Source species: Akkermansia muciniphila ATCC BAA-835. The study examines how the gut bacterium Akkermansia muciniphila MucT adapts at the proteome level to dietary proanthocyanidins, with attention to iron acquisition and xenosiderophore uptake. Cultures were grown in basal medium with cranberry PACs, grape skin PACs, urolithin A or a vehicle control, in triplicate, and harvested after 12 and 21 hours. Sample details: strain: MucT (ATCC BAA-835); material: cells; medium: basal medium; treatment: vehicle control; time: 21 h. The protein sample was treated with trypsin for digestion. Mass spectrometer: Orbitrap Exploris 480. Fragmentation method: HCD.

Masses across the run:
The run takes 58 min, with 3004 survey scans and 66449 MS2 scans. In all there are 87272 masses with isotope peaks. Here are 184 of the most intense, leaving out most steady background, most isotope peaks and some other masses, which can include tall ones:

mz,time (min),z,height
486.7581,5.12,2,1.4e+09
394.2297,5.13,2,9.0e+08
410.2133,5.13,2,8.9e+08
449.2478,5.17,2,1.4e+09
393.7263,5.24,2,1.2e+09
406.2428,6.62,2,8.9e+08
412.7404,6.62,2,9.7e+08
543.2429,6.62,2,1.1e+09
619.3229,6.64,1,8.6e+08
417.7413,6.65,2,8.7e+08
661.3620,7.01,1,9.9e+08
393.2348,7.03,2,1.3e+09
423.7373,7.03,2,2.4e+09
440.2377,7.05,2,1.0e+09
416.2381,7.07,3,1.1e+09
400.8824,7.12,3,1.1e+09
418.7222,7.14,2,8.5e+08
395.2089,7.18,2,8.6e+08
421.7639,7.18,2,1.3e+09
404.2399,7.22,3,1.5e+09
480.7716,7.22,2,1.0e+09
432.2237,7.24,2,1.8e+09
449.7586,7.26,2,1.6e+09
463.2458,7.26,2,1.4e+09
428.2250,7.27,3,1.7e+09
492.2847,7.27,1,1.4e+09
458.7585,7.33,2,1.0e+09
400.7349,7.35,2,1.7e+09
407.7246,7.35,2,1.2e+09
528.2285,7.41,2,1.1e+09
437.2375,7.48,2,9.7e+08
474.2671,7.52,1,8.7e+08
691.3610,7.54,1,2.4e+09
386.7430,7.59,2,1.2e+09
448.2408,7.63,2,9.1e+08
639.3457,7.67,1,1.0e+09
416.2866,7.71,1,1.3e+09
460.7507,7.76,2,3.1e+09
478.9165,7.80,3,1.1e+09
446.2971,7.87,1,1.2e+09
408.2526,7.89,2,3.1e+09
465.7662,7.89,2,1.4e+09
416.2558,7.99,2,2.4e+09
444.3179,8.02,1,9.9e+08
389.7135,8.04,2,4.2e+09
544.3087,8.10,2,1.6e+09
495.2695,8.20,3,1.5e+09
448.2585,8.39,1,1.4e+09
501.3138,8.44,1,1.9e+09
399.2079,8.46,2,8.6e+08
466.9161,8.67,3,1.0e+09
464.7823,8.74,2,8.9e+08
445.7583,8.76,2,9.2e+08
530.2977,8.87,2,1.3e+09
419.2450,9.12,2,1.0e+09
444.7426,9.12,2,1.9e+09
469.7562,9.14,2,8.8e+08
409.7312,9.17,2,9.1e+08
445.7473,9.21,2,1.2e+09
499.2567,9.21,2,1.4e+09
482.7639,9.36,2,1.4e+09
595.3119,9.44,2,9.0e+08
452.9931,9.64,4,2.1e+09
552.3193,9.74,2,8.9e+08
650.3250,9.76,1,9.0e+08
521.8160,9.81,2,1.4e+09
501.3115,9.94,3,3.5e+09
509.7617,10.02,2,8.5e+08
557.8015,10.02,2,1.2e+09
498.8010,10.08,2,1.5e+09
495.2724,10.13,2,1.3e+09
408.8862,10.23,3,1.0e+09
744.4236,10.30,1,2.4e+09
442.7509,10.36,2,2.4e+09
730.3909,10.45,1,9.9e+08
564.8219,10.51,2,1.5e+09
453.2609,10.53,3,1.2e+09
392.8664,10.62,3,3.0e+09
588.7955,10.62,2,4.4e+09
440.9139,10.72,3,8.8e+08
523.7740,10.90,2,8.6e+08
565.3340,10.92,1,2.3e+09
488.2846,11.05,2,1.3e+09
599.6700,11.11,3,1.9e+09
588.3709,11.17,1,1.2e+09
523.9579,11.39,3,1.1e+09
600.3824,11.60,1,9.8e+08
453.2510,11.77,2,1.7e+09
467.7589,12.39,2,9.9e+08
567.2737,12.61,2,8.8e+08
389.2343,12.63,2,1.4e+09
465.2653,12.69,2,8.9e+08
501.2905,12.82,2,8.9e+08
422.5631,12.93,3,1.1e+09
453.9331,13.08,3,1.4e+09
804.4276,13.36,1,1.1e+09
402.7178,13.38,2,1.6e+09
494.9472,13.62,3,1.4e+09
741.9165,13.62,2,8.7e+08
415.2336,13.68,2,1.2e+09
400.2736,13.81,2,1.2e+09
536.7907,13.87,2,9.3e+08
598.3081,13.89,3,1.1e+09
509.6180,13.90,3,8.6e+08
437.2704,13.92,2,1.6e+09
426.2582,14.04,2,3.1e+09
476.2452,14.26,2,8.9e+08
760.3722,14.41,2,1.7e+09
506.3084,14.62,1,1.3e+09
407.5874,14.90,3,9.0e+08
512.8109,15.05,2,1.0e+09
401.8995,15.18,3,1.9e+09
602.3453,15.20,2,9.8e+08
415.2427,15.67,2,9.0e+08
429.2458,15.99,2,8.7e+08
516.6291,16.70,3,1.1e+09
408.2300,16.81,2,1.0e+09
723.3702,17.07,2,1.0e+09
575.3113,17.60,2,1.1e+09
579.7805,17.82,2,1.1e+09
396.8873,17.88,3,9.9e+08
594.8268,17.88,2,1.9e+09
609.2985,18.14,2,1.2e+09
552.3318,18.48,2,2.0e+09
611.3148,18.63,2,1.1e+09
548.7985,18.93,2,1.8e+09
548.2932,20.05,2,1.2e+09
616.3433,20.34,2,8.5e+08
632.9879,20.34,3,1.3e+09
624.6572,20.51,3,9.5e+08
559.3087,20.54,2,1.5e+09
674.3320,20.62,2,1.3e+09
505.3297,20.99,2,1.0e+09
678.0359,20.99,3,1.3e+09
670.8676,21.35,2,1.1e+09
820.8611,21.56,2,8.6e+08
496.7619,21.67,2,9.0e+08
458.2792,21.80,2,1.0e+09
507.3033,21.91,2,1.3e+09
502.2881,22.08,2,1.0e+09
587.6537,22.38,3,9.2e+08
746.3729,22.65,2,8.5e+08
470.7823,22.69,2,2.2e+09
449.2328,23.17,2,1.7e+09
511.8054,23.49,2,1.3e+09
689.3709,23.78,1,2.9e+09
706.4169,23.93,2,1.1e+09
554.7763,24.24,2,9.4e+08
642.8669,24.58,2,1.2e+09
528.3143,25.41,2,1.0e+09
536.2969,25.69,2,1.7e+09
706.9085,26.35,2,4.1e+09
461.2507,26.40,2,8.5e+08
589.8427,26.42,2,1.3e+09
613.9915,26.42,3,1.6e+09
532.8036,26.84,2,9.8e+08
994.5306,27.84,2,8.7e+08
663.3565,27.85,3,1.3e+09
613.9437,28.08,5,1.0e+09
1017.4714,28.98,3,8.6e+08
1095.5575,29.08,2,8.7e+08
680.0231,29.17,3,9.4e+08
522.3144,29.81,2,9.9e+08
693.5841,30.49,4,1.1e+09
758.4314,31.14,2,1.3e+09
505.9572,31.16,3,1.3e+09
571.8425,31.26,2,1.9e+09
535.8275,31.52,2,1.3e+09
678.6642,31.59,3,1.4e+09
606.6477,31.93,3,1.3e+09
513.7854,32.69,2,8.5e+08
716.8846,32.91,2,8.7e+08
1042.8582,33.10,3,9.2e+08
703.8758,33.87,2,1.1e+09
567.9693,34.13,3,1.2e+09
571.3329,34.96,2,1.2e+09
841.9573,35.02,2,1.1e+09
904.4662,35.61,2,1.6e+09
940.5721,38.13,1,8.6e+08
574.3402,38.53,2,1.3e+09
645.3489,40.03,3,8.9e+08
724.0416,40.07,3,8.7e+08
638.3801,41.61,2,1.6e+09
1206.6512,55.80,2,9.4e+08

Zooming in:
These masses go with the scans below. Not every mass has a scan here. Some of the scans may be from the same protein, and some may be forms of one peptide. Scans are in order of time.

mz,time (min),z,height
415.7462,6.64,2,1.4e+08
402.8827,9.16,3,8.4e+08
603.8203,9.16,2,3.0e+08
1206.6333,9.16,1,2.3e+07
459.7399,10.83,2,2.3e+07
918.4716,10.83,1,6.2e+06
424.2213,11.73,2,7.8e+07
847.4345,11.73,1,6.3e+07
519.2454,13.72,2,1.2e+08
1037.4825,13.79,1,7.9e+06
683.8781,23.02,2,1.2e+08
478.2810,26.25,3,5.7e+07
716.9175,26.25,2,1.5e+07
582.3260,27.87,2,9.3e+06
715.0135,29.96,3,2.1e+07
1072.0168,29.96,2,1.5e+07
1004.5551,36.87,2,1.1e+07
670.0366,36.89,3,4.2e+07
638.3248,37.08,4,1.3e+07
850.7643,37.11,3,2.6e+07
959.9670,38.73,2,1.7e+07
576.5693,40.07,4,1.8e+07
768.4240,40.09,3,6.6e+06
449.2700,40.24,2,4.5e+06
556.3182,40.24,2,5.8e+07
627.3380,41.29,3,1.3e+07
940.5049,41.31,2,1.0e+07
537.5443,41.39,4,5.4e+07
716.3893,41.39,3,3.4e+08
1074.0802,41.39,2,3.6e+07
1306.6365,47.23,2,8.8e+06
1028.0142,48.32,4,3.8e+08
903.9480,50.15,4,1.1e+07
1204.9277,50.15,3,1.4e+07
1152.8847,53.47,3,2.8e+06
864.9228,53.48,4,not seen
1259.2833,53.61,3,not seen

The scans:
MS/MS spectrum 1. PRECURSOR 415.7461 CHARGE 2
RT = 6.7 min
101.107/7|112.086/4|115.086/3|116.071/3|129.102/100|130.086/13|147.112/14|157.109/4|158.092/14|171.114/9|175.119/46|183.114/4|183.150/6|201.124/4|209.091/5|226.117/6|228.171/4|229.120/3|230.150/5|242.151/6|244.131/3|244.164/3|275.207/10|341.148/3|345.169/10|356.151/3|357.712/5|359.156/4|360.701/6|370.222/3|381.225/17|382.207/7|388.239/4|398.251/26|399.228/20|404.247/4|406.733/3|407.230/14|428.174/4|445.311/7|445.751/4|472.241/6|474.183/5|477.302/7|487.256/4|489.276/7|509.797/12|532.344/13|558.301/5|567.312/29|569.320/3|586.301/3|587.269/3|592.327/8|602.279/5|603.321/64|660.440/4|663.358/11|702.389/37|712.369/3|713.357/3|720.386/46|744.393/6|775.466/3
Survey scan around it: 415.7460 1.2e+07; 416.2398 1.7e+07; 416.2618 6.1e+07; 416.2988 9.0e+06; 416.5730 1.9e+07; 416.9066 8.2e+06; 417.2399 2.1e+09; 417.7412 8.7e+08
Peptide matches:
1. KVNATAAR (75%)
From: Methylmalonyl-CoA mutase (Amuc_1984, B2UNS9), if the peptide is right
Marked peaks: a1+ 101.107, immonium R-NH3 112.086, y1-H2O+ 157.109, y1-NH3+ 158.092, y1+ 175.119, internal ATA-H2O 226.117, b2+ 228.171, internal ATA 244.131, parent-NH3++ 407.230, y5+ 489.276, y6+ 603.321, y7+ 702.389

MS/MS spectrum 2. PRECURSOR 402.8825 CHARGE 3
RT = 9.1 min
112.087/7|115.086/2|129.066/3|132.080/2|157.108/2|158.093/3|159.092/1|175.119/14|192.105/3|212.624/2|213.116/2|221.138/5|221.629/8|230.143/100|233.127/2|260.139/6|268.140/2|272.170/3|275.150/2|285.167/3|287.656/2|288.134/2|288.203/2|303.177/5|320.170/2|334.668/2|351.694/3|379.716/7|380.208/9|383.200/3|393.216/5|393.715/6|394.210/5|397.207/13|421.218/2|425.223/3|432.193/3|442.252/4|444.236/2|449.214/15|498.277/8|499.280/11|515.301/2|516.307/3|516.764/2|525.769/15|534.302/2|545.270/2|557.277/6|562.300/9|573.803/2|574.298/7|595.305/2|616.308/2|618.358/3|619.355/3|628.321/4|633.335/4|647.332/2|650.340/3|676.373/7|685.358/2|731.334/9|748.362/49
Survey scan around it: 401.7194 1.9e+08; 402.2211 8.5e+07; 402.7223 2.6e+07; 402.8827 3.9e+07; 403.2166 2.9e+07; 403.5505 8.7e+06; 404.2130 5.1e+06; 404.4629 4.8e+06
Peptide matches:
1. RYELADQRR (99%)
From: Methylmalonyl-CoA mutase (Amuc_1984, B2UNS9)
Marked peaks: immonium R-NH3 112.087, y1-H2O+ 157.108, y1-NH3+ 158.093, y1+ 175.119, y3-NH3++ 221.629, y3++ 230.143, internal QR 285.167, y4++ 287.656, b2+ 320.170, y6++ 379.716, parent-NH3+++ 397.207, a3+ 421.218, y3-NH3+ 442.252, y7++ 444.236, b3+ 449.214, b8++ 516.764, y8++ 525.769, a4+ 534.302, b4-NH3+ 545.270, y4-NH3+ 557.277, b4+ 562.300, b5-NH3+ 616.308, y5-NH3+ 628.321, b5+ 633.335, b6-NH3+ 731.334, b6+ 748.362

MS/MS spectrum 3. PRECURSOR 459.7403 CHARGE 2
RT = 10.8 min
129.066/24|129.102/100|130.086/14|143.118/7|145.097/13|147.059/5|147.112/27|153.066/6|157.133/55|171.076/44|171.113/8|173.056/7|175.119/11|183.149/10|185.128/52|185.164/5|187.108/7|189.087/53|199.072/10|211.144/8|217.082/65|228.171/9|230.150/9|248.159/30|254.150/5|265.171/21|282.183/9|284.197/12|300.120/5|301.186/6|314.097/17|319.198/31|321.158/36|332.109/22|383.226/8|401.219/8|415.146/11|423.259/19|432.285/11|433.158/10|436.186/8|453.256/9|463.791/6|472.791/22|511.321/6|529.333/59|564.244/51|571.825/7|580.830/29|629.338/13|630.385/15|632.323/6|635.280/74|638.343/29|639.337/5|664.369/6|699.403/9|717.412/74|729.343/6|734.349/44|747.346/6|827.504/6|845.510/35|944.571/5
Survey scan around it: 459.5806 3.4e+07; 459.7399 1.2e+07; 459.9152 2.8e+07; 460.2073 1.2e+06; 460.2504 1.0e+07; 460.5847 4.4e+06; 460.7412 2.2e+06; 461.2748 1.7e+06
Peptide matches:
1. ALVAGADC(pam)K (90%)
From: Methylmalonyl-CoA mutase (Amuc_1984, B2UNS9)
Marked peaks: y1-H2O+ 129.102, y1-NH3+ 130.086, y1+ 147.112, a2+ 157.133, b2+ 185.128, b3+ 284.197, y2+ 321.158, y3+ 436.186, y5+ 564.244, y6+ 635.280, y7+ 734.349

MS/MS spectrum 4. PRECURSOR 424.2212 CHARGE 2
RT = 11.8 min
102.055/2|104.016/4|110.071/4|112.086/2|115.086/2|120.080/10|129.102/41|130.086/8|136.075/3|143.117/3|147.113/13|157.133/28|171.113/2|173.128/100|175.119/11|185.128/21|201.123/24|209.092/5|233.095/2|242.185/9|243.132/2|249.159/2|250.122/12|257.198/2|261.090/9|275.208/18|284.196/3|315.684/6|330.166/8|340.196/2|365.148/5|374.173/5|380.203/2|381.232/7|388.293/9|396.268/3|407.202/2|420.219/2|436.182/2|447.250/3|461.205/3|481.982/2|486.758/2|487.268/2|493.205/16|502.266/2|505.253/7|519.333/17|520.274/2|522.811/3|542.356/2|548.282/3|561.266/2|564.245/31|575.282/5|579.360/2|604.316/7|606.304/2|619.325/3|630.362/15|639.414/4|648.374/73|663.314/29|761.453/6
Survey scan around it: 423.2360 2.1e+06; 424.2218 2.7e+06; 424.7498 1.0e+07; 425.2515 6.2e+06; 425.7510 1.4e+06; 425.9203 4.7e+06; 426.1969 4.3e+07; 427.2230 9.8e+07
Relative to scan 3, the neutral mass is about 71.04 Da lighter. The peaks in common include that scan's b2+, b3+ and y1+. Moved by the same mass: that scan's y2+ to 250.122, y3+ to 365.148, y5+ to 493.205, y6+ to 564.245, y7+ to 663.314.
Peptide matches:
1. ALVAGADCK (99%)
From: Methylmalonyl-CoA mutase (Amuc_1984, B2UNS9)
Marked peaks: y1-H2O+ 129.102, y1-NH3+ 130.086, y1+ 147.113, a2+ 157.133, b2+ 185.128, y2-NH3+ 233.095, y2+ 250.122, b3+ 284.196, y3+ 365.148, y4+ 436.182, y5+ 493.205, y6+ 564.245, y7+ 663.314
Likely interfering peptide: SLEMIKK, charge 2, m/z 424.75; its peaks: b2+ 201.123, y2+ 275.208, b3+ 330.166, y3+ 388.293, b4+ 461.205, y4+ 519.333, y5+ 648.374, y6+ 761.453

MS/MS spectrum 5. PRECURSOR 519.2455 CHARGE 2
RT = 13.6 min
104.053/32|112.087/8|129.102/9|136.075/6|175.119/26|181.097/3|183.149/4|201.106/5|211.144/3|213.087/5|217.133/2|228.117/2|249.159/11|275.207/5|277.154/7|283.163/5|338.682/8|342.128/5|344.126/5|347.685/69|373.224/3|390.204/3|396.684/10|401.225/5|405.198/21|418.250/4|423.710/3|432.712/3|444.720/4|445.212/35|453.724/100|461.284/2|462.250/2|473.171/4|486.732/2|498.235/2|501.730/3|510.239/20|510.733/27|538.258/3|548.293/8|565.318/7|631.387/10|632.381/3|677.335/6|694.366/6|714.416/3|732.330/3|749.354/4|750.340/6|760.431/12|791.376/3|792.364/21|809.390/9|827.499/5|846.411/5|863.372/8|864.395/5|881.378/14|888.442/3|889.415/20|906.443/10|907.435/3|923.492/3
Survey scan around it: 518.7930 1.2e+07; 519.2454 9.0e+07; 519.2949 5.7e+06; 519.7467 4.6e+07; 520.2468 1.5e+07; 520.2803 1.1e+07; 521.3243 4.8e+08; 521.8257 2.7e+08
Peptide matches:
1. MPDEFSRR (99%)
From: Methylmalonyl-CoA mutase (Amuc_1984, B2UNS9)
Marked peaks: immonium M 104.053, immonium R-NH3 112.087, y1+ 175.119, a2+ 201.106, internal PD 213.087, y4++ 283.163, y5-H2O++ 338.682, internal PDE 342.128, b3+ 344.126, y5++ 347.685, y6-NH3++ 396.684, y3-NH3+ 401.225, y6++ 405.198, y3+ 418.250, y7-H2O++ 444.720, y7-NH3++ 445.212, y7++ 453.724, b4+ 473.171, parent-H2O++ 510.239, parent-NH3++ 510.733, y4-NH3+ 548.293, y4+ 565.318, y5-NH3+ 677.335, y5+ 694.366, internal PDEFSR 732.330, y6-H2O+ 791.376, y6-NH3+ 792.364, y6+ 809.390, b7+ 863.372, y7-H2O+ 888.442, y7-NH3+ 889.415, y7+ 906.443
Likely interfering peptide: LYELGGTRK, charge 2, m/z 518.79; its peaks: b2+ 277.154, y4+ 461.284, y6+ 631.387, y7+ 760.431, y8+ 923.492

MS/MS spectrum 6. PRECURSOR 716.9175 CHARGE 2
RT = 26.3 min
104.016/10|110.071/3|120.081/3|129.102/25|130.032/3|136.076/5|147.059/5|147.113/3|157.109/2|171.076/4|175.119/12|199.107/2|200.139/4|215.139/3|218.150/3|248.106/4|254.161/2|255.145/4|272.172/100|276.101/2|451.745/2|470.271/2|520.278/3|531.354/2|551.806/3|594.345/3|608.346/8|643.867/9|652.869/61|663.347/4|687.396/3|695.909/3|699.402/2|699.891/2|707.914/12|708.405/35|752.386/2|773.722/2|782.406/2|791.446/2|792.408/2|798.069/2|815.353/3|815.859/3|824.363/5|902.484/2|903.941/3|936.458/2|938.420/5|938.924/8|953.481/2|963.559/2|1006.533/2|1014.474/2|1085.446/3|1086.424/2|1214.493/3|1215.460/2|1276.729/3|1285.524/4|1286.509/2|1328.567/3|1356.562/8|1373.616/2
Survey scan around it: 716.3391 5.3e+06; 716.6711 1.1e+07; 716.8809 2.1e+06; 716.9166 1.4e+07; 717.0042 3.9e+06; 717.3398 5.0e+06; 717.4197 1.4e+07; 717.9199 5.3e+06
Peptide matches:
1. RLAERFESLLAK (99%)
From: Methylmalonyl-CoA mutase (Amuc_1984, B2UNS9)
Marked peaks: immonium F 120.081, y1-H2O+ 129.102, y1+ 147.113, y2-H2O+ 200.139, y2+ 218.150, b7++ 451.745, b4+ 470.271, y5+ 531.354, b9++ 551.806, b10++ 608.346, b11++ 643.867, parent-H2O++ 707.914, parent-NH3++ 708.405, b7+ 902.484, y8+ 963.559, y11+ 1276.729

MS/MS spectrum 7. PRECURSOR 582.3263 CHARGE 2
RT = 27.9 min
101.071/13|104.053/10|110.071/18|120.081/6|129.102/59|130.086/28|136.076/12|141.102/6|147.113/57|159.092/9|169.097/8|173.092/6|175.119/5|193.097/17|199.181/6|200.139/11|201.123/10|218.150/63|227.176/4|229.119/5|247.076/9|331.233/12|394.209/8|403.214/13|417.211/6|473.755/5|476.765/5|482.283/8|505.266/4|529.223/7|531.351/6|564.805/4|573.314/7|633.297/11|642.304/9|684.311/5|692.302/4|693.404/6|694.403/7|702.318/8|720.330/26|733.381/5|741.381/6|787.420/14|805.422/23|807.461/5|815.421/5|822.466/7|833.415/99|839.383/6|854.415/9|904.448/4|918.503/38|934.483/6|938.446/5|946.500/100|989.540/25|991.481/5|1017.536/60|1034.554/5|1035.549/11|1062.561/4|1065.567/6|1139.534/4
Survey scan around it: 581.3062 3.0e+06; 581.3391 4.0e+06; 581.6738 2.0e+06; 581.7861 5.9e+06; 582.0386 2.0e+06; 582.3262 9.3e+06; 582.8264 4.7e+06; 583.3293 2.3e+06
Against scan 6, this peptide measures about 269.18 Da lighter. The peaks in common include that scan's y1+, y2+ and y5+. Moved by the same mass, divided by the ion's charge: that scan's b7+ to 633.297 (b5+ here), b9++ to 417.211 (b7++ here), b10++ to 473.755 (b8++ here).
Peptide matches:
1. AERFESLLAK (99%)
From: Methylmalonyl-CoA mutase (Amuc_1984, B2UNS9)
Marked peaks: immonium F 120.081, y1-H2O+ 129.102, y1-NH3+ 130.086, y1+ 147.113, a2+ 173.092, internal LL-CO 199.181, y2-H2O+ 200.139, y2-NH3+ 201.123, y2+ 218.150, internal LL 227.176, y3+ 331.233, b7++ 417.211, b8++ 473.755, y8++ 482.283, y5+ 531.351, parent-H2O++ 573.314, b5+ 633.297, b6-H2O+ 702.318, b6+ 720.330, a7+ 805.422, y7+ 807.461, b7+ 833.415, a8+ 918.503, b8+ 946.500, a9+ 989.540, b9+ 1017.536

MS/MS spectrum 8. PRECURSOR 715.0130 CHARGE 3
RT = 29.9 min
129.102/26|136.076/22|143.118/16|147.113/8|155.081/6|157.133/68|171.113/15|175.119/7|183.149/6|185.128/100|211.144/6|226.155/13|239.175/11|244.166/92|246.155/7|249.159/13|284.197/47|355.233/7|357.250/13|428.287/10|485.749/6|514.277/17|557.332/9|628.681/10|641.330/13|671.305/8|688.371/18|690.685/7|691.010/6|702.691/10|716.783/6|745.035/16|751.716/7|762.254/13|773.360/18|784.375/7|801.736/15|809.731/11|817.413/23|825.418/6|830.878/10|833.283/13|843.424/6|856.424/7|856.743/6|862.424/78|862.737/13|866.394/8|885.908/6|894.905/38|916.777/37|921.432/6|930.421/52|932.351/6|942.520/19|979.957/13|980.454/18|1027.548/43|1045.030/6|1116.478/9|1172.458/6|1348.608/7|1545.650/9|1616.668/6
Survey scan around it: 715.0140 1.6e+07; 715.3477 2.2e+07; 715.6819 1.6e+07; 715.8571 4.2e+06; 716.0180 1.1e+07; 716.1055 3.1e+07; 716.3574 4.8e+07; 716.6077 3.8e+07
Peptide matches:
1. ALVAGADCKCGEPLE(-h2o)M(ox)EALPK (35%)
2. ALVAGADCKCGE(-h2o)PLEM(ox)EALPK (35%)
3. ALVAGADCKCGEP(ox)LE(-h2o)MEALPK (5%)
The site of the modification is ambiguous.
From: Methylmalonyl-CoA mutase (Amuc_1984, B2UNS9), if the peptide is right
Marked peaks, assuming the first: y1-H2O+ 129.102, internal VA-CO 143.118, y1+ 147.113, a2+ 157.133, internal VA 171.113, internal PL-CO 183.149, b2+ 185.128, internal PL 211.144, y2-H2O+ 226.155, y2+ 244.166, b3+ 284.197, b4+ 355.233, y3+ 357.250, y4+ 428.287, y5+ 557.332, y14++ 773.360, y15++ 830.878, y16++ 866.394, y17-H2O++ 885.908, y17++ 894.905, y18++ 930.421, y19++ 979.957, y19++ M+1 980.454

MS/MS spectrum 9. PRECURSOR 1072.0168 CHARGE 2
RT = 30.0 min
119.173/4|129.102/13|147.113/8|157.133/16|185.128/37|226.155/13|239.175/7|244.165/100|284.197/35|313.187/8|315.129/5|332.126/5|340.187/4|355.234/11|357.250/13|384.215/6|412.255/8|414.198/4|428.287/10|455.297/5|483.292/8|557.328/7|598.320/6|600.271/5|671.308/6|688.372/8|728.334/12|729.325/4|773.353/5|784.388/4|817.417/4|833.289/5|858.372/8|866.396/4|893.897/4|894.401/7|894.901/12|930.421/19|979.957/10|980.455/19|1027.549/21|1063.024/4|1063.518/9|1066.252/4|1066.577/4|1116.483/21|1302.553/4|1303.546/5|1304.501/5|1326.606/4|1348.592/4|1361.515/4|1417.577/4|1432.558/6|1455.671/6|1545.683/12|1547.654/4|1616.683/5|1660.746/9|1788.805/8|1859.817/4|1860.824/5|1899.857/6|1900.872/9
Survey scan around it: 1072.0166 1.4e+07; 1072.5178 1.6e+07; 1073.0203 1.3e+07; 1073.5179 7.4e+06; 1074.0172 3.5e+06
Against scan 4, the neutral mass is about 1295.59 Da heavier. Recurring here: that scan's b2+, b3+ and y1+. Shifted by that mass: that scan's y2+ to 1545.683 (y14+ here), y3+ to 1660.746 (y15+ here), y5+ to 1788.805 (y17+ here), y6+ to 1859.817 (y18+ here).
Peptide matches:
1. ALVAGADCKCGE(-h2o)P(ox)LEMEALPK (90%)
From: Methylmalonyl-CoA mutase (Amuc_1984, B2UNS9)
Marked peaks: y1-H2O+ 129.102, y1+ 147.113, a2+ 157.133, b2+ 185.128, y2-H2O+ 226.155, y2+ 244.165, b3+ 284.197, internal AGAD 315.129, internal MEA 332.126, b4+ 355.234, y3+ 357.250, b5+ 412.255, y4+ 428.287, a6+ 455.297, b6+ 483.292, y5+ 557.328, b7+ 598.320, y6+ 688.372, b15++ 728.334, y14++ 773.353, y7+ 817.417, b17++ 858.372, y16++ 866.396, b18++ 893.897, b18++ M+1 894.401, y17++ 894.901, y18++ 930.421, y19++ 979.957, y19++ M+1 980.455, parent-H2O++ 1063.024, parent-NH3++ 1063.518, b14+ 1326.606, b15+ 1455.671, y14+ 1545.683, y15+ 1660.746, y17+ 1788.805, y18+ 1859.817, y18+ M+1 1860.824, b19+ 1899.857, b19+ M+1 1900.872

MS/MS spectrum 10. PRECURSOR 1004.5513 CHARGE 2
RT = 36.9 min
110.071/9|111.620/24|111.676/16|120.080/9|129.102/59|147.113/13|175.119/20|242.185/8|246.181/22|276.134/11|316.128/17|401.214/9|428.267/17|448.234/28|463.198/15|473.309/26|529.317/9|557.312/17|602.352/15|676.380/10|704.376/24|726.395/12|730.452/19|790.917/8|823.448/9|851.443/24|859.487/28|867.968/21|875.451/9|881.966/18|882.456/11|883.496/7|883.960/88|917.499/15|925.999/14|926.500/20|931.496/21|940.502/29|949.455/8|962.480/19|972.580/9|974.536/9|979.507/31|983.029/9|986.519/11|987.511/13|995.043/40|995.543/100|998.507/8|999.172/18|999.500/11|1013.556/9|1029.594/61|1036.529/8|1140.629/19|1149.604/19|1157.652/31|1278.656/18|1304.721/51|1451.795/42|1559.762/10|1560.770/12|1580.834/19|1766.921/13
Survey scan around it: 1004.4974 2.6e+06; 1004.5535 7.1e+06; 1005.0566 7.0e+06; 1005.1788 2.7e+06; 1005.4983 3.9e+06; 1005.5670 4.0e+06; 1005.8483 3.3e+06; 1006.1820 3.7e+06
Peptide matches:
1. KIWEFFQGIEKEGGIVK (99%)
From: Methylmalonyl-CoA mutase (Amuc_1984, B2UNS9)
Marked peaks: immonium F 120.080, y1-H2O+ 129.102, y1+ 147.113, b2+ 242.185, y2+ 246.181, internal FQ 276.134, internal WE 316.128, b3+ 428.267, internal WEF 463.198, y5+ 473.309, a4+ 529.317, b4+ 557.312, y6+ 602.352, a5+ 676.380, b5+ 704.376, y13++ 726.395, y7+ 730.452, y14++ 790.917, a6+ 823.448, b6+ 851.443, y8+ 859.487, y15-NH3++ 875.451, b15++ 881.966, y15++ 883.960, b16++ 931.496, y16++ 940.502, b7-NH3+ 962.480, y9+ 972.580, b7+ 979.507, parent-H2O++ 995.543, y10+ 1029.594, b8+ 1036.529, y11-NH3+ 1140.629, b9+ 1149.604, y11+ 1157.652, b10+ 1278.656, y12+ 1304.721, y13+ 1451.795, y14+ 1580.834, y15+ 1766.921

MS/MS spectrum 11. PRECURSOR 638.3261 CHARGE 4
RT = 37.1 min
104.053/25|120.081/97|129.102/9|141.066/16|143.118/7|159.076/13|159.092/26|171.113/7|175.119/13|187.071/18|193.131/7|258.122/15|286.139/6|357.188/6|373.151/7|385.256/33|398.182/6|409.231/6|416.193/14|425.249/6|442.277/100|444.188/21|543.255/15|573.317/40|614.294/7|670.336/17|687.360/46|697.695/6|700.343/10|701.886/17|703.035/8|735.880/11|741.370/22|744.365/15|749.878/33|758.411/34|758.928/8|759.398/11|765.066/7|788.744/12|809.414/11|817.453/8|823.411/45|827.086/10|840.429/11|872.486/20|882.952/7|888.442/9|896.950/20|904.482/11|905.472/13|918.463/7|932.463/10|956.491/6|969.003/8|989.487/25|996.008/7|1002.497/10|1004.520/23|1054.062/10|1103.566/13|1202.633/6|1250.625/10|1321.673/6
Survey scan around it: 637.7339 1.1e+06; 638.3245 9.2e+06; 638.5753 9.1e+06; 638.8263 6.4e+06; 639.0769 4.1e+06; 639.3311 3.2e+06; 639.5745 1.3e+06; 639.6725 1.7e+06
Peptide matches:
1. ADAWVAEKGSRPMVFFANMGPLR (99%)
From: Methylmalonyl-CoA mutase (Amuc_1984, B2UNS9)
Marked peaks: immonium M 104.053, immonium F 120.081, internal VA-CO 143.118, a2+ 159.076, immonium W 159.092, internal VA 171.113, y1+ 175.119, b2+ 187.071, y3++ 193.131, internal AW 258.122, internal DAW 373.151, y3+ 385.256, a4+ 416.193, y4-NH3+ 425.249, y4+ 442.277, b4+ 444.188, b5+ 543.255, y5+ 573.317, b6+ 614.294, y6-NH3+ 670.336, y6+ 687.360, b13++ 700.343, y19+++ 703.035, y7-NH3+ 741.370, b14++ 749.878, y20+++ 765.066, y21+++ 788.744, b15++ 823.411, y22+++ 827.086, y15++ 840.429, y8-NH3+ 888.442, b16++ 896.950, y16++ 904.482, y8+ 905.472, b17++ 932.463, y17++ 969.003, b18++ 989.487, y18-NH3++ 996.008, y18++ 1004.520, y19++ 1054.062, b12-H2O+ 1250.625

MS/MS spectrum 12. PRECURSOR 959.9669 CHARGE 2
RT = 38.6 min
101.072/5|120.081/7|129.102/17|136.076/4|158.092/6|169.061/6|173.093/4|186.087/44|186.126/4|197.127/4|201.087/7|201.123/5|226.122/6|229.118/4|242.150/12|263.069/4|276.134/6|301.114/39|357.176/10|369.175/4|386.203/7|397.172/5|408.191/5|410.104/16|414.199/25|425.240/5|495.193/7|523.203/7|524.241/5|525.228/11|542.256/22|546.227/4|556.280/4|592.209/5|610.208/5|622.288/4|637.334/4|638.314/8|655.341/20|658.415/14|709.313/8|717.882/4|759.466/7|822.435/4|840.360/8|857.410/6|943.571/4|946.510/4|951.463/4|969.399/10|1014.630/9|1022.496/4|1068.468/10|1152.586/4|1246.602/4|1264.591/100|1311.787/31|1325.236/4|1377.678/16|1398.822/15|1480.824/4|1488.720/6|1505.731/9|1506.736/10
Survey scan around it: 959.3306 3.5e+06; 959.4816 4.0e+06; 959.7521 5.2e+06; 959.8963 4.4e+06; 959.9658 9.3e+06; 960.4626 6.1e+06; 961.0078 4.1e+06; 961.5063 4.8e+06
Peptide matches:
1. NADIQLPVVEMSVDSACK (99%)
From: Methylmalonyl-CoA mutase (Amuc_1984, B2UNS9)
Marked peaks: immonium Q 101.072, y1-H2O+ 129.102, a2+ 158.092, b2-NH3+ 169.061, b2+ 186.087, internal PV 197.127, internal DI-CO 201.123, internal DI 229.118, internal IQ 242.150, b3+ 301.114, internal DIQ 357.176, a4+ 386.203, b4-NH3+ 397.172, y4+ 408.191, b4+ 414.199, internal PVVE 425.240, b5-H2O+ 524.241, b5-NH3+ 525.228, b5+ 542.256, internal PVVEM 556.280, y6+ 622.288, b6-H2O+ 637.334, b6-NH3+ 638.314, b6+ 655.341, y7+ 709.313, y8+ 840.360, y9+ 969.399, y10+ 1068.468, y12+ 1264.591, y13+ 1377.678, y14-NH3+ 1488.720, y14+ 1505.731, y14+ M+1 1506.736

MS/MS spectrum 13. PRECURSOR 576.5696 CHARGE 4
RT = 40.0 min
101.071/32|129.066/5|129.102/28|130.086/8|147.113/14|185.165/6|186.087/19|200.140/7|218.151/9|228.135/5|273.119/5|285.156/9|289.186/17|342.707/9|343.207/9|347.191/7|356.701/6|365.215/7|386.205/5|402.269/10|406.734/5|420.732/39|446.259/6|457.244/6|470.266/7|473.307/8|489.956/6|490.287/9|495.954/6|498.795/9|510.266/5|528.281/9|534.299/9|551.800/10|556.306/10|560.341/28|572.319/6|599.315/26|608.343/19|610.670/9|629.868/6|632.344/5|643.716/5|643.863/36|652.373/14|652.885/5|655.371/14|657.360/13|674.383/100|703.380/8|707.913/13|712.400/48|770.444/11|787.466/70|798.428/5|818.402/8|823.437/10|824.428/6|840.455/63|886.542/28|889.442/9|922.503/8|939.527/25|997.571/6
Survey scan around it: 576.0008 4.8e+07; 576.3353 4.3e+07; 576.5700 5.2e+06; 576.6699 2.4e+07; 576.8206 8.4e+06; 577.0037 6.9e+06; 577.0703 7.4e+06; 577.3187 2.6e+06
Against scan 6, this peptide measures about 870.43 Da heavier. The peaks in common include that scan's b4+, b9++, b10++, b11++ and y1+.
Peptide matches:
1. RLAERFESLLAKADAWVAEK (98%)
From: Methylmalonyl-CoA mutase (Amuc_1984, B2UNS9)
Marked peaks: y1-H2O+ 129.102, y1-NH3+ 130.086, y1+ 147.113, y3+ 347.191, y4+ 446.259, b4+ 470.266, b13+++ 495.954, b14+++ 534.299, b9++ 551.800, parent-NH3++++ 572.319, b10++ 608.343, y5+ 632.344, b11++ 643.863, y6+ 703.380, b12++ 707.913, y7+ 818.402, y8+ 889.442
Likely interfering peptide: ANVKDALQVLNSALAAK, charge 3, m/z 576.00; its peaks: b2+ 186.087, y2+ 218.151, b3+ 285.156, y3+ 289.186, y4+ 402.269, y5+ 473.307, y6+ 560.341, b6+ 599.315, y7+ 674.383, b7+ 712.400, y8+ 787.466, b8+ 840.455, b9+ 939.527

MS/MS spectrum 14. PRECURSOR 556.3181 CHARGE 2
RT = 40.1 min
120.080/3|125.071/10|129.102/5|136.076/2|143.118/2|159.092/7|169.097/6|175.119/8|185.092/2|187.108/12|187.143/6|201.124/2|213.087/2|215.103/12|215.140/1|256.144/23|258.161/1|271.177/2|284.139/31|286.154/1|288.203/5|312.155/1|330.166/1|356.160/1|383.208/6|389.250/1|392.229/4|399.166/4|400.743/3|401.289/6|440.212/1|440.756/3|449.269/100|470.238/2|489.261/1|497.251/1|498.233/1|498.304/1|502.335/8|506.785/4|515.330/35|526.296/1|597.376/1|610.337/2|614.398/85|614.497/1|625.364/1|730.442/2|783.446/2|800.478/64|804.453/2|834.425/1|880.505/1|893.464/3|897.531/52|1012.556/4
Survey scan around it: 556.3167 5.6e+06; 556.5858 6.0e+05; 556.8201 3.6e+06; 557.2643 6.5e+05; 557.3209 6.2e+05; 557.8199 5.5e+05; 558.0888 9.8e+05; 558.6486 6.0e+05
Peptide matches:
1. VDPWVNLLR (99%)
From: Methylmalonyl-CoA mutase (Amuc_1984, B2UNS9)
Marked peaks: immonium W 159.092, y1+ 175.119, internal DP-CO 185.092, a2+ 187.108, internal DP 213.087, b2+ 215.103, internal PW-CO 256.144, internal WV-CO 258.161, y2-NH3+ 271.177, internal PW 284.139, internal WV 286.154, y2+ 288.203, b3+ 312.155, internal PWV 383.208, y6-NH3++ 392.229, internal DPW 399.166, y6++ 400.743, y3+ 401.289, y7-NH3++ 440.756, y7++ 449.269, a4+ 470.238, internal PWVN 497.251, b4+ 498.233, y4-NH3+ 498.304, y8++ 506.785, y4+ 515.330, y5-NH3+ 597.376, internal PWVNL 610.337, y5+ 614.398, y6-NH3+ 783.446, y6+ 800.478, y7-NH3+ 880.505, y7+ 897.531, y8+ 1012.556

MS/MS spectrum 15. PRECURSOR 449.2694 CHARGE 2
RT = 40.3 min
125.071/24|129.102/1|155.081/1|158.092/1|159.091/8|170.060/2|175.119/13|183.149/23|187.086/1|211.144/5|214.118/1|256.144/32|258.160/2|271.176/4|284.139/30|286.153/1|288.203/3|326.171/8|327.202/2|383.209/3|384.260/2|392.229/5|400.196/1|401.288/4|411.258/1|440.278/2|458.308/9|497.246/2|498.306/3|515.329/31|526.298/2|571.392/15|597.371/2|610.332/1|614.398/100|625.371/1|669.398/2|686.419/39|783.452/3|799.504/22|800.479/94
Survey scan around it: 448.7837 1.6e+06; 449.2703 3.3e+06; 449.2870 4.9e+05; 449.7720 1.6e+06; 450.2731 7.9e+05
Against scan 14, the neutral mass is about 214.10 Da lighter. The two peak together, so the shorter may have broken off the longer in the ion source. Recurring here: scan 14's y1+, y2+, y3+, y4+, y5+ and y6+. Shifted by that mass: that scan's b4+ to 284.139 (b2+ here).
Peptide matches:
1. PWVNLLR (99%)
From: Methylmalonyl-CoA mutase (Amuc_1984, B2UNS9)
Marked peaks: y1-NH3+ 158.092, immonium W 159.091, y1+ 175.119, internal VN 214.118, a2+ 256.144, internal WV-CO 258.160, y2-NH3+ 271.176, b2+ 284.139, internal WV 286.153, y2+ 288.203, internal VNL 327.202, b3+ 383.209, y3-NH3+ 384.260, y6-NH3++ 392.229, internal WVN 400.196, y3+ 401.288, b4+ 497.246, y4-NH3+ 498.306, y4+ 515.329, y5-NH3+ 597.371, b5+ 610.332, y5+ 614.398, y6-NH3+ 783.452, y6+ 800.479

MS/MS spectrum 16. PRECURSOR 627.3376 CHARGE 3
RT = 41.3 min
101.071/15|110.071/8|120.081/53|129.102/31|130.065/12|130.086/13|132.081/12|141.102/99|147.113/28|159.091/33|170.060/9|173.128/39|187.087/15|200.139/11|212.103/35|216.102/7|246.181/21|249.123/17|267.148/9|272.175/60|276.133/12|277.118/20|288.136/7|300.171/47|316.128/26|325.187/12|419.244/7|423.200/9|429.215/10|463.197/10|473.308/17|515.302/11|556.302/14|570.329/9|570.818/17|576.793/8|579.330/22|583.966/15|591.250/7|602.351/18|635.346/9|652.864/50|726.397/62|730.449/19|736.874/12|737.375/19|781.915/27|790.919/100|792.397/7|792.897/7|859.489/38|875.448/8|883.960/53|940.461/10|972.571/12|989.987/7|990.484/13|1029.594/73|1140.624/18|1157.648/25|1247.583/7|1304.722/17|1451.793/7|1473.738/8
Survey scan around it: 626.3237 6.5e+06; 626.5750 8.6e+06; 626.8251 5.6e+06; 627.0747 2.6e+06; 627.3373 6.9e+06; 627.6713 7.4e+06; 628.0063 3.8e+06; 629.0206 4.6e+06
Compared with scan 10, this peptide measures about 128.10 Da lighter. The peaks in common include that scan's y9+, y10+, y11+, y12+, y13+, y13++, y14++ and y15++. Moved by the same mass: that scan's b3+ to 300.171 (b2+ here), b4+ to 429.215 (b3+ here).
Peptide matches:
1. IWEFFQGIEKEGGIVK (99%)
From: Methylmalonyl-CoA mutase (Amuc_1984, B2UNS9)
Marked peaks: immonium Q 101.071, immonium F 120.081, y1-H2O+ 129.102, y1-NH3+ 130.086, y1+ 147.113, immonium W 159.091, y2+ 246.181, internal EF-CO 249.123, a2+ 272.175, internal FQ 276.133, internal EF 277.118, internal WE-CO 288.136, b2+ 300.171, internal WE 316.128, internal FFQ 423.200, b3+ 429.215, internal WEF 463.197, y5+ 473.308, y10++ 515.302, y11-H2O++ 570.329, y11-NH3++ 570.818, y11++ 579.330, y6+ 602.351, y12++ 652.864, y13++ 726.397, y7+ 730.449, y14-H2O++ 781.915, y14++ 790.919, y8+ 859.489, y15-NH3++ 875.448, y15++ 883.960, y9+ 972.571, y10+ 1029.594, y11-NH3+ 1140.624, y11+ 1157.648, y12+ 1304.722, y13+ 1451.793

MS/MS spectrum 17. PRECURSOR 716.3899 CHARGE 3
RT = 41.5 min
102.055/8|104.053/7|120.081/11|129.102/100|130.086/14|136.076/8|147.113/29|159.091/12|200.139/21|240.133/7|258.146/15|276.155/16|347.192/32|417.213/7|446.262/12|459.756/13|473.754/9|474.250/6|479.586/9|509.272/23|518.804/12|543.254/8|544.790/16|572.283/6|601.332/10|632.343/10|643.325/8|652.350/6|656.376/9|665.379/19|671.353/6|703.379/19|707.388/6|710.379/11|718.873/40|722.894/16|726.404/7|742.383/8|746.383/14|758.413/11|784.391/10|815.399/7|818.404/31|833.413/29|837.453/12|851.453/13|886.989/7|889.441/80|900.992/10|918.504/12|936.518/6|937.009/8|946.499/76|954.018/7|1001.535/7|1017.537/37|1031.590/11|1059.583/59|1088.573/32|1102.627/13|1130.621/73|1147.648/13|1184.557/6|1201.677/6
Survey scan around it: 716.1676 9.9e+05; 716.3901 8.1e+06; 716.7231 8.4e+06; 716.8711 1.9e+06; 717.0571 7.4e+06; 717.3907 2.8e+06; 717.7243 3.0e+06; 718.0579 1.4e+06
Relative to scan 13, the neutral mass is about 156.10 Da lighter. Shared peaks include scan 13's y1+, y3+, y4+, y5+, y6+, y7+ and y8+. Moved by the same mass, divided by the ion's charge: scan 13's b9++ to 473.754 (b8++ here).
Peptide matches:
1. LAERFESLLAKADAWVAEK (99%)
From: Methylmalonyl-CoA mutase (Amuc_1984, B2UNS9)
Marked peaks: immonium E 102.055, immonium F 120.081, y1-H2O+ 129.102, y1-NH3+ 130.086, y1+ 147.113, immonium W 159.091, internal AK 200.139, y2-H2O+ 258.146, y2+ 276.155, y3+ 347.192, b7++ 417.213, y4+ 446.262, b8++ 473.754, y9++ 509.272, y10++ 544.790, y11++ 601.332, y5+ 632.343, b12-H2O++ 656.376, b12++ 665.379, y6+ 703.379, parent-H2O+++ 710.379, b13++ 722.894, b6+ 746.383, b14++ 758.413, b7-H2O+ 815.399, y7+ 818.404, b7+ 833.413, b15++ 851.453, y8+ 889.441, b16++ 900.992, a8+ 918.504, b8+ 946.499, y9+ 1017.537, a9+ 1031.590, b9+ 1059.583, y10+ 1088.573, a10+ 1102.627, b10+ 1130.621

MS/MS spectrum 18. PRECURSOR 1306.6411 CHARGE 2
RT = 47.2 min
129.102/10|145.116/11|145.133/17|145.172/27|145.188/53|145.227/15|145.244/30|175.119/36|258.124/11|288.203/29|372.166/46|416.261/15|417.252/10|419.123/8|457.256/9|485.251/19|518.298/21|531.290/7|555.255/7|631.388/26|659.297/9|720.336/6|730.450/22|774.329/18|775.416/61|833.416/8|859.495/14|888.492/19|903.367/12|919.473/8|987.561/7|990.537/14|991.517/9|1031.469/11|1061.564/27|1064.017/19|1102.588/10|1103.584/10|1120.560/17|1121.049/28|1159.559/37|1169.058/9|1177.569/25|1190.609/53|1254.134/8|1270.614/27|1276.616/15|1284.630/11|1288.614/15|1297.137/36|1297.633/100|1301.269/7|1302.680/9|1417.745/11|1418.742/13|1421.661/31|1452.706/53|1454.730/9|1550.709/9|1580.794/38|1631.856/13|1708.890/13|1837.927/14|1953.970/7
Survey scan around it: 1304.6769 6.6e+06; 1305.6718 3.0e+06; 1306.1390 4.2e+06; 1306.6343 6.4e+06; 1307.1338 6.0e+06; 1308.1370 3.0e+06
Peptide matches:
1. GSAQAFSAIM(ox)GGVDSIDVLPFDAAVR isolated at M+2 (90%)
From: Methylmalonyl-CoA mutase (Amuc_1984, B2UNS9)
Marked peaks: y1+ 175.119, y4+ 416.261, y5+ 531.290, b8+ 720.336, y7+ 775.416, b9+ 833.416, y8+ 888.492, y9+ 987.561, y10+ 1102.588, y10+ M+1 1103.584, parent-NH3++ 1297.137, parent-NH3++ M+1 1297.633, y13+ 1417.745, y13+ M+1 1418.742

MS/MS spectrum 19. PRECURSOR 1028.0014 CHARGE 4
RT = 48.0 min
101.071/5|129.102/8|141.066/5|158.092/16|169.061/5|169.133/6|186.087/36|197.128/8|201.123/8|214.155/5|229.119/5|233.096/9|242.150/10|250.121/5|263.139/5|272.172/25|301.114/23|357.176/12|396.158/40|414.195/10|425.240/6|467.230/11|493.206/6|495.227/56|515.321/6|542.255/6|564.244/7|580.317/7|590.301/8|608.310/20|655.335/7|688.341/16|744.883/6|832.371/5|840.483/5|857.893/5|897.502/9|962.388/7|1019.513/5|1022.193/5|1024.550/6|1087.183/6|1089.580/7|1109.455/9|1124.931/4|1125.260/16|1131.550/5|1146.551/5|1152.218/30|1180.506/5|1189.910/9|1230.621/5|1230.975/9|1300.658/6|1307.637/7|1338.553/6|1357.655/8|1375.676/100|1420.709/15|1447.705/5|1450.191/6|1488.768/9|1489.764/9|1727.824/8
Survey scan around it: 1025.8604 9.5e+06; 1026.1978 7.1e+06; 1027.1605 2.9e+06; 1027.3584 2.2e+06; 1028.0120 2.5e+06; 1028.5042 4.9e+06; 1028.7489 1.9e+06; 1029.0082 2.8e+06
Peptide matches:
1. NADIQLPVVEM(ox)SVDSACKAAEEGFST(-h2o)CLINKALVAGADCK (5%)
2. NADIQLPVVEM(ox)S(-h2o)VDSACKAAEEGFSTCLINKALVAGADCK (5%)
3. NADIQLPVVEM(ox)SVDSACKAAEEGFS(-h2o)TCLINKALVAGADCK (5%)
4. NADIQLPVVEM(ox)SVDS(-h2o)ACKAAEEGFSTCLINKALVAGADCK (5%)
The site of the modification is ambiguous.
From: Methylmalonyl-CoA mutase (Amuc_1984, B2UNS9), if the peptide is right
Marked peaks, assuming the first: immonium Q 101.071, y1-H2O+ 129.102, a2+ 158.092, b2-NH3+ 169.061, b2+ 186.087, y2-NH3+ 233.096, y2+ 250.121, b3+ 301.114, internal DIQ 357.176, b4+ 414.195, internal PVVE 425.240, y5+ 493.206, b5+ 542.255, y6+ 564.244, b6+ 655.335, y11+ 1089.580, y34+++ 1152.218, y35+++ 1189.910, y34++ 1727.824

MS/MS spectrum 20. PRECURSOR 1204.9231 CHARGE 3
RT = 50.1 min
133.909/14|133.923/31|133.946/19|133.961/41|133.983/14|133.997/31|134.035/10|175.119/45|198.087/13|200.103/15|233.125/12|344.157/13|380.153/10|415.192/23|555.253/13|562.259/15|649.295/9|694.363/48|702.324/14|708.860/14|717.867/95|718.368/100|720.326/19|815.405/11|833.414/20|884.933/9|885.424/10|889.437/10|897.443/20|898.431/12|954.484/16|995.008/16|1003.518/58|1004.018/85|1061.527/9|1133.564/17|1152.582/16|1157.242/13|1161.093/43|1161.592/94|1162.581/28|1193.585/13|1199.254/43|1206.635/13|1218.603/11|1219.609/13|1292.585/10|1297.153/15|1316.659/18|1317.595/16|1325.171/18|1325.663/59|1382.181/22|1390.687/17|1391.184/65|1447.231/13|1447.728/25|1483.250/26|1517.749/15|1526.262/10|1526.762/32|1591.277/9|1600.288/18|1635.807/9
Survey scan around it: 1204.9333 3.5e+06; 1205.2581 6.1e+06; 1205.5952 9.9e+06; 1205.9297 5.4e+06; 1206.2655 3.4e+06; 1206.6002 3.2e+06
Peptide matches:
1. GSAQAFSAIMGGVDSIDVLPFDAAVRMPDEFSRR (90%)
From: Methylmalonyl-CoA mutase (Amuc_1984, B2UNS9)
Marked peaks: y1+ 175.119, b3-H2O+ 198.087, internal AQ 200.103, b4+ 344.157, b5+ 415.192, b6+ 562.259, b7+ 649.295, y5+ 694.363, b8-H2O+ 702.324, y12-H2O++ 708.860, y12++ 717.867, y12++ M+1 718.368, b8+ 720.326, b9-H2O+ 815.405, b9+ 833.414, y15++ 897.443, y17-NH3++ 995.008, y17++ 1003.518, y17++ M+1 1004.018, y20-NH3++ 1152.582, y20++ 1161.093, y20++ M+1 1161.592, y9+ 1193.585, parent-NH3+++ 1199.254, y21++ 1218.603, b14+ 1292.585, y24-NH3++ 1316.659, y24++ 1325.171, y25-NH3++ 1382.181, y25++ 1390.687, y26++ 1447.231, y26++ M+1 1447.728, y28-NH3++ 1517.749, y28++ 1526.262, y28++ M+1 1526.762, y29-NH3++ 1591.277

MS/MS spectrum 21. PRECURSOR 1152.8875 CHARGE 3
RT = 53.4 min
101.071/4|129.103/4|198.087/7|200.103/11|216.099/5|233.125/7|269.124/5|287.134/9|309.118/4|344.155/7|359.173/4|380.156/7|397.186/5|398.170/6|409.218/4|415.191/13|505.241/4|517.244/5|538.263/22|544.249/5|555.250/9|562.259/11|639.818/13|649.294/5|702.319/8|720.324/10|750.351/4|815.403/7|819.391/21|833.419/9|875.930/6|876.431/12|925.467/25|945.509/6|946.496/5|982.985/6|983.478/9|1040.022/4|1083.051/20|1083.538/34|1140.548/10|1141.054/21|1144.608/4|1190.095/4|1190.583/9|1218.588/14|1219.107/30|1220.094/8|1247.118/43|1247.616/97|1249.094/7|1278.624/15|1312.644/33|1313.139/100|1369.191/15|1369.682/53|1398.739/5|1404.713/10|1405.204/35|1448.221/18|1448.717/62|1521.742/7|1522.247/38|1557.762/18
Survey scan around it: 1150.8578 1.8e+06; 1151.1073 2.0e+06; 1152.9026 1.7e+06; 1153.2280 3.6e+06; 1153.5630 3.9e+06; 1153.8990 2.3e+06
Compared with scan 20, the neutral mass is about 156.11 Da lighter. Recurring here: that scan's b4+, b5+, b6+, b7+, b8+ and b9+. Moved by the same mass, divided by the ion's charge: scan 20's y5+ to 538.263 (y4+ here), y12++ to 639.818 (y11++ here), y15++ to 819.391 (y14++ here), y17++ to 925.467 (y16++ here), y20++ to 1083.051 (y19++ here).
Peptide matches:
1. GSAQAFSAIMGGVDSIDVLPFDAAVRMPDEFSR (99%)
From: Methylmalonyl-CoA mutase (Amuc_1984, B2UNS9)
Marked peaks: immonium Q 101.071, b3-H2O+ 198.087, b3+ 216.099, internal SAQ-H2O 269.124, internal SAQ 287.134, b4+ 344.155, internal IMGG 359.173, b5-H2O+ 397.186, b5-NH3+ 398.170, y3+ 409.218, b5+ 415.191, y4+ 538.263, b6-H2O+ 544.249, b6+ 562.259, y11++ 639.818, b7+ 649.294, b8-H2O+ 702.319, b8+ 720.324, y6+ 750.351, b9-H2O+ 815.403, y14++ 819.391, b9+ 833.419, y15++ 875.930, y15++ M+1 876.431, y16++ 925.467, y17++ 982.985, y19++ 1083.051, y20++ 1140.548, y20++ M+1 1141.054, y21++ 1190.095, y10-NH3+ 1190.583, y22++ 1218.588, y23++ 1247.118, y23++ M+1 1247.616, y11+ 1278.624, y24++ 1312.644, y24++ M+1 1313.139, y25++ 1369.191, y26++ 1404.713, y27++ 1448.221, y28++ 1521.742

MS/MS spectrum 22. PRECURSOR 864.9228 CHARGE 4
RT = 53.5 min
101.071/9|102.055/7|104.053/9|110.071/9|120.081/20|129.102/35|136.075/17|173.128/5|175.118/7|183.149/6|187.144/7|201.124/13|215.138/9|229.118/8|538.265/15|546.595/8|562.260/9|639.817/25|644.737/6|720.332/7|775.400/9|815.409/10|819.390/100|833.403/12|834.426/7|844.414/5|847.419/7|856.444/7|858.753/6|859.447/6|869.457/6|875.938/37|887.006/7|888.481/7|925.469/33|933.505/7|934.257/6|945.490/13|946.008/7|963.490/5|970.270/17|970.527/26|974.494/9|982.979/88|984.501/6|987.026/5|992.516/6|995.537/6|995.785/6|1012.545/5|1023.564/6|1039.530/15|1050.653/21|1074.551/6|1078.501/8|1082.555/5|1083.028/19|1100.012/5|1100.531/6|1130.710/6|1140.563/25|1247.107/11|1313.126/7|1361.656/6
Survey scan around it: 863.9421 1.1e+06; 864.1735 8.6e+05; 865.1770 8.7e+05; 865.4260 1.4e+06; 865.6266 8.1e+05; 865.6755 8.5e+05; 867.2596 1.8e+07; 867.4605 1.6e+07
The same neutral mass as scan 21, at another charge and at about the same time. Recurring here: scan 21's y11++, y14++, y15++, y16++, y17++, y19++, y20++ and y23++.
Peptide matches:
1. GSAQAFSAIMGGVDSIDVLPFDAAVRMPDEFSR (90%)
From: Methylmalonyl-CoA mutase (Amuc_1984, B2UNS9)
Marked peaks: immonium Q 101.071, immonium E 102.055, immonium M 104.053, immonium F 120.081, internal SI-CO 173.128, y1+ 175.118, internal SI 201.124, internal ID 229.118, y4+ 538.265, y14+++ 546.595, b6+ 562.260, y11++ 639.817, b8+ 720.332, b9-H2O+ 815.409, y14++ 819.390, b9+ 833.403, y15++ 875.938, y16++ 925.469, y17++ 982.979, y18++ 1039.530, b12+ 1078.501, y19++ 1083.028, y20++ 1140.563, y23++ 1247.107

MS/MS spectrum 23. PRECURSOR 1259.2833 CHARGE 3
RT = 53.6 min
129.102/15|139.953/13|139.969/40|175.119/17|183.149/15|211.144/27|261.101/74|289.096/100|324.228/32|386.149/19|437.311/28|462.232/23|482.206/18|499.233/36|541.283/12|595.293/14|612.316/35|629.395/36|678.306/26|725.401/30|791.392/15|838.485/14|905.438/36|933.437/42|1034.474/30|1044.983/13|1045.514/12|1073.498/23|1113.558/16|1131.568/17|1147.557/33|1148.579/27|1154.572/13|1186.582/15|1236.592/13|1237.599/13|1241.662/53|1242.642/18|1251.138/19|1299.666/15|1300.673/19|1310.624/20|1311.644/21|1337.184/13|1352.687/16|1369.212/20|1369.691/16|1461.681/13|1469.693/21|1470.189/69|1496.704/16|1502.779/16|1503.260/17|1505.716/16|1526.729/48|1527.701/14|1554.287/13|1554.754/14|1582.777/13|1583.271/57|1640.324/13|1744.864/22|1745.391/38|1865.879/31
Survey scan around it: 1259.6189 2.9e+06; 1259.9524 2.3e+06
Peptide matches:
1. NC(pam)PLILLGECNLDKVVDPAGGSWYLENLTDEASR (75%)
From: Methylmalonyl-CoA mutase (Amuc_1984, B2UNS9), if the peptide is right
Marked peaks: y1+ 175.119, internal PL-CO 183.149, internal PL 211.144, a2+ 261.101, b2+ 289.096, internal PLI 324.228, b3+ 386.149, internal PLIL 437.311, y4+ 462.232, b4-NH3+ 482.206, b4+ 499.233, b5-NH3+ 595.293, b5+ 612.316, y6+ 678.306, b6+ 725.401, y7+ 791.392, b7+ 838.485, y8+ 905.438, y17++ 933.437, y9+ 1034.474, b22-H2O++ 1131.568, y10+ 1147.557, y11+ 1310.624, y12+ 1496.704, y29++ 1582.777, y17+ 1865.879

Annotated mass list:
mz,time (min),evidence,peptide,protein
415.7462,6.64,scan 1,KVNATAAR (uncertain),"Methylmalonyl-CoA mutase (B2UNS9), if the peptide is right"
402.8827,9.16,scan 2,RYELADQRR,Methylmalonyl-CoA mutase (B2UNS9)
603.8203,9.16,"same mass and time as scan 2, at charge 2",RYELADQRR,Methylmalonyl-CoA mutase (B2UNS9)
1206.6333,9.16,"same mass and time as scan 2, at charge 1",RYELADQRR,Methylmalonyl-CoA mutase (B2UNS9)
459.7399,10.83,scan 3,ALVAGADC(pam)K,Methylmalonyl-CoA mutase (B2UNS9)
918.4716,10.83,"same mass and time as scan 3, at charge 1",ALVAGADC(pam)K,Methylmalonyl-CoA mutase (B2UNS9)
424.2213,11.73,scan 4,ALVAGADCK,Methylmalonyl-CoA mutase (B2UNS9)
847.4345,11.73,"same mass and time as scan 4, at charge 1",ALVAGADCK,Methylmalonyl-CoA mutase (B2UNS9)
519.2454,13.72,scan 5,MPDEFSRR,Methylmalonyl-CoA mutase (B2UNS9)
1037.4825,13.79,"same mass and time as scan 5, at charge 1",MPDEFSRR,Methylmalonyl-CoA mutase (B2UNS9)
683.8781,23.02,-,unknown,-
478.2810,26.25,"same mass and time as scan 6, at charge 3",RLAERFESLLAK,Methylmalonyl-CoA mutase (B2UNS9)
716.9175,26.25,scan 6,RLAERFESLLAK,Methylmalonyl-CoA mutase (B2UNS9)
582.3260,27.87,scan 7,AERFESLLAK,Methylmalonyl-CoA mutase (B2UNS9)
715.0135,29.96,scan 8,ALVAGADCKCGEPLE(-h2o)M(ox)EALPK (only a guess),"Methylmalonyl-CoA mutase (B2UNS9), if the peptide is right"
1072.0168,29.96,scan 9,ALVAGADCKCGE(-h2o)P(ox)LEMEALPK,Methylmalonyl-CoA mutase (B2UNS9)
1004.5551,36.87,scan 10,KIWEFFQGIEKEGGIVK,Methylmalonyl-CoA mutase (B2UNS9)
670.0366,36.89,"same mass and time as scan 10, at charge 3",KIWEFFQGIEKEGGIVK,Methylmalonyl-CoA mutase (B2UNS9)
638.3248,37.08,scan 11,ADAWVAEKGSRPMVFFANMGPLR,Methylmalonyl-CoA mutase (B2UNS9)
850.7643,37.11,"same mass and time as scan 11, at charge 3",ADAWVAEKGSRPMVFFANMGPLR,Methylmalonyl-CoA mutase (B2UNS9)
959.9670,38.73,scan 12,NADIQLPVVEMSVDSACK,Methylmalonyl-CoA mutase (B2UNS9)
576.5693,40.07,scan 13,RLAERFESLLAKADAWVAEK,Methylmalonyl-CoA mutase (B2UNS9)
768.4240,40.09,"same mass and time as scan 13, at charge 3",RLAERFESLLAKADAWVAEK,Methylmalonyl-CoA mutase (B2UNS9)
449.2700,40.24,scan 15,PWVNLLR,Methylmalonyl-CoA mutase (B2UNS9)
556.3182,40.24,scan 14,VDPWVNLLR,Methylmalonyl-CoA mutase (B2UNS9)
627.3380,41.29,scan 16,IWEFFQGIEKEGGIVK,Methylmalonyl-CoA mutase (B2UNS9)
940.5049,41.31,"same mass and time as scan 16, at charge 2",IWEFFQGIEKEGGIVK,Methylmalonyl-CoA mutase (B2UNS9)
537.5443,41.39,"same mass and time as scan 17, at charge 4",LAERFESLLAKADAWVAEK,Methylmalonyl-CoA mutase (B2UNS9)
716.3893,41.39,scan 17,LAERFESLLAKADAWVAEK,Methylmalonyl-CoA mutase (B2UNS9)
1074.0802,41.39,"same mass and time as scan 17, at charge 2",LAERFESLLAKADAWVAEK,Methylmalonyl-CoA mutase (B2UNS9)
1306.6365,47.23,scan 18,GSAQAFSAIM(ox)GGVDSIDVLPFDAAVR isolated at M+2,Methylmalonyl-CoA mutase (B2UNS9)
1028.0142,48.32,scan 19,NADIQLPVVEM(ox)SVDSACKAAEEGFST(-h2o)CLINKALVAGADCK (only a guess),"Methylmalonyl-CoA mutase (B2UNS9), if the peptide is right"
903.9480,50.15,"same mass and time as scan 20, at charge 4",GSAQAFSAIMGGVDSIDVLPFDAAVRMPDEFSRR,Methylmalonyl-CoA mutase (B2UNS9)
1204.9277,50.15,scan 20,GSAQAFSAIMGGVDSIDVLPFDAAVRMPDEFSRR,Methylmalonyl-CoA mutase (B2UNS9)
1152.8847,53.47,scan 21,GSAQAFSAIMGGVDSIDVLPFDAAVRMPDEFSR,Methylmalonyl-CoA mutase (B2UNS9)
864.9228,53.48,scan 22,GSAQAFSAIMGGVDSIDVLPFDAAVRMPDEFSR,Methylmalonyl-CoA mutase (B2UNS9)
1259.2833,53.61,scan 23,NC(pam)PLILLGECNLDKVVDPAGGSWYLENLTDEASR (uncertain),"Methylmalonyl-CoA mutase (B2UNS9), if the peptide is right"

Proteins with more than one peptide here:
- Scans 2, 3, 4, 5, 6, 7, 9, 10, 11, 12, 13, 14, 15, 16, 17, 18, 20, 21 and 22: 17 peptides of Methylmalonyl-CoA mutase (Amuc_1984, B2UNS9). These scans cover residues 325-367, 405-421, 439-447, 483-500, 514-534 and 536-570 of its 684 residues. Scans 1, 8, 19 and 23 may belong here too.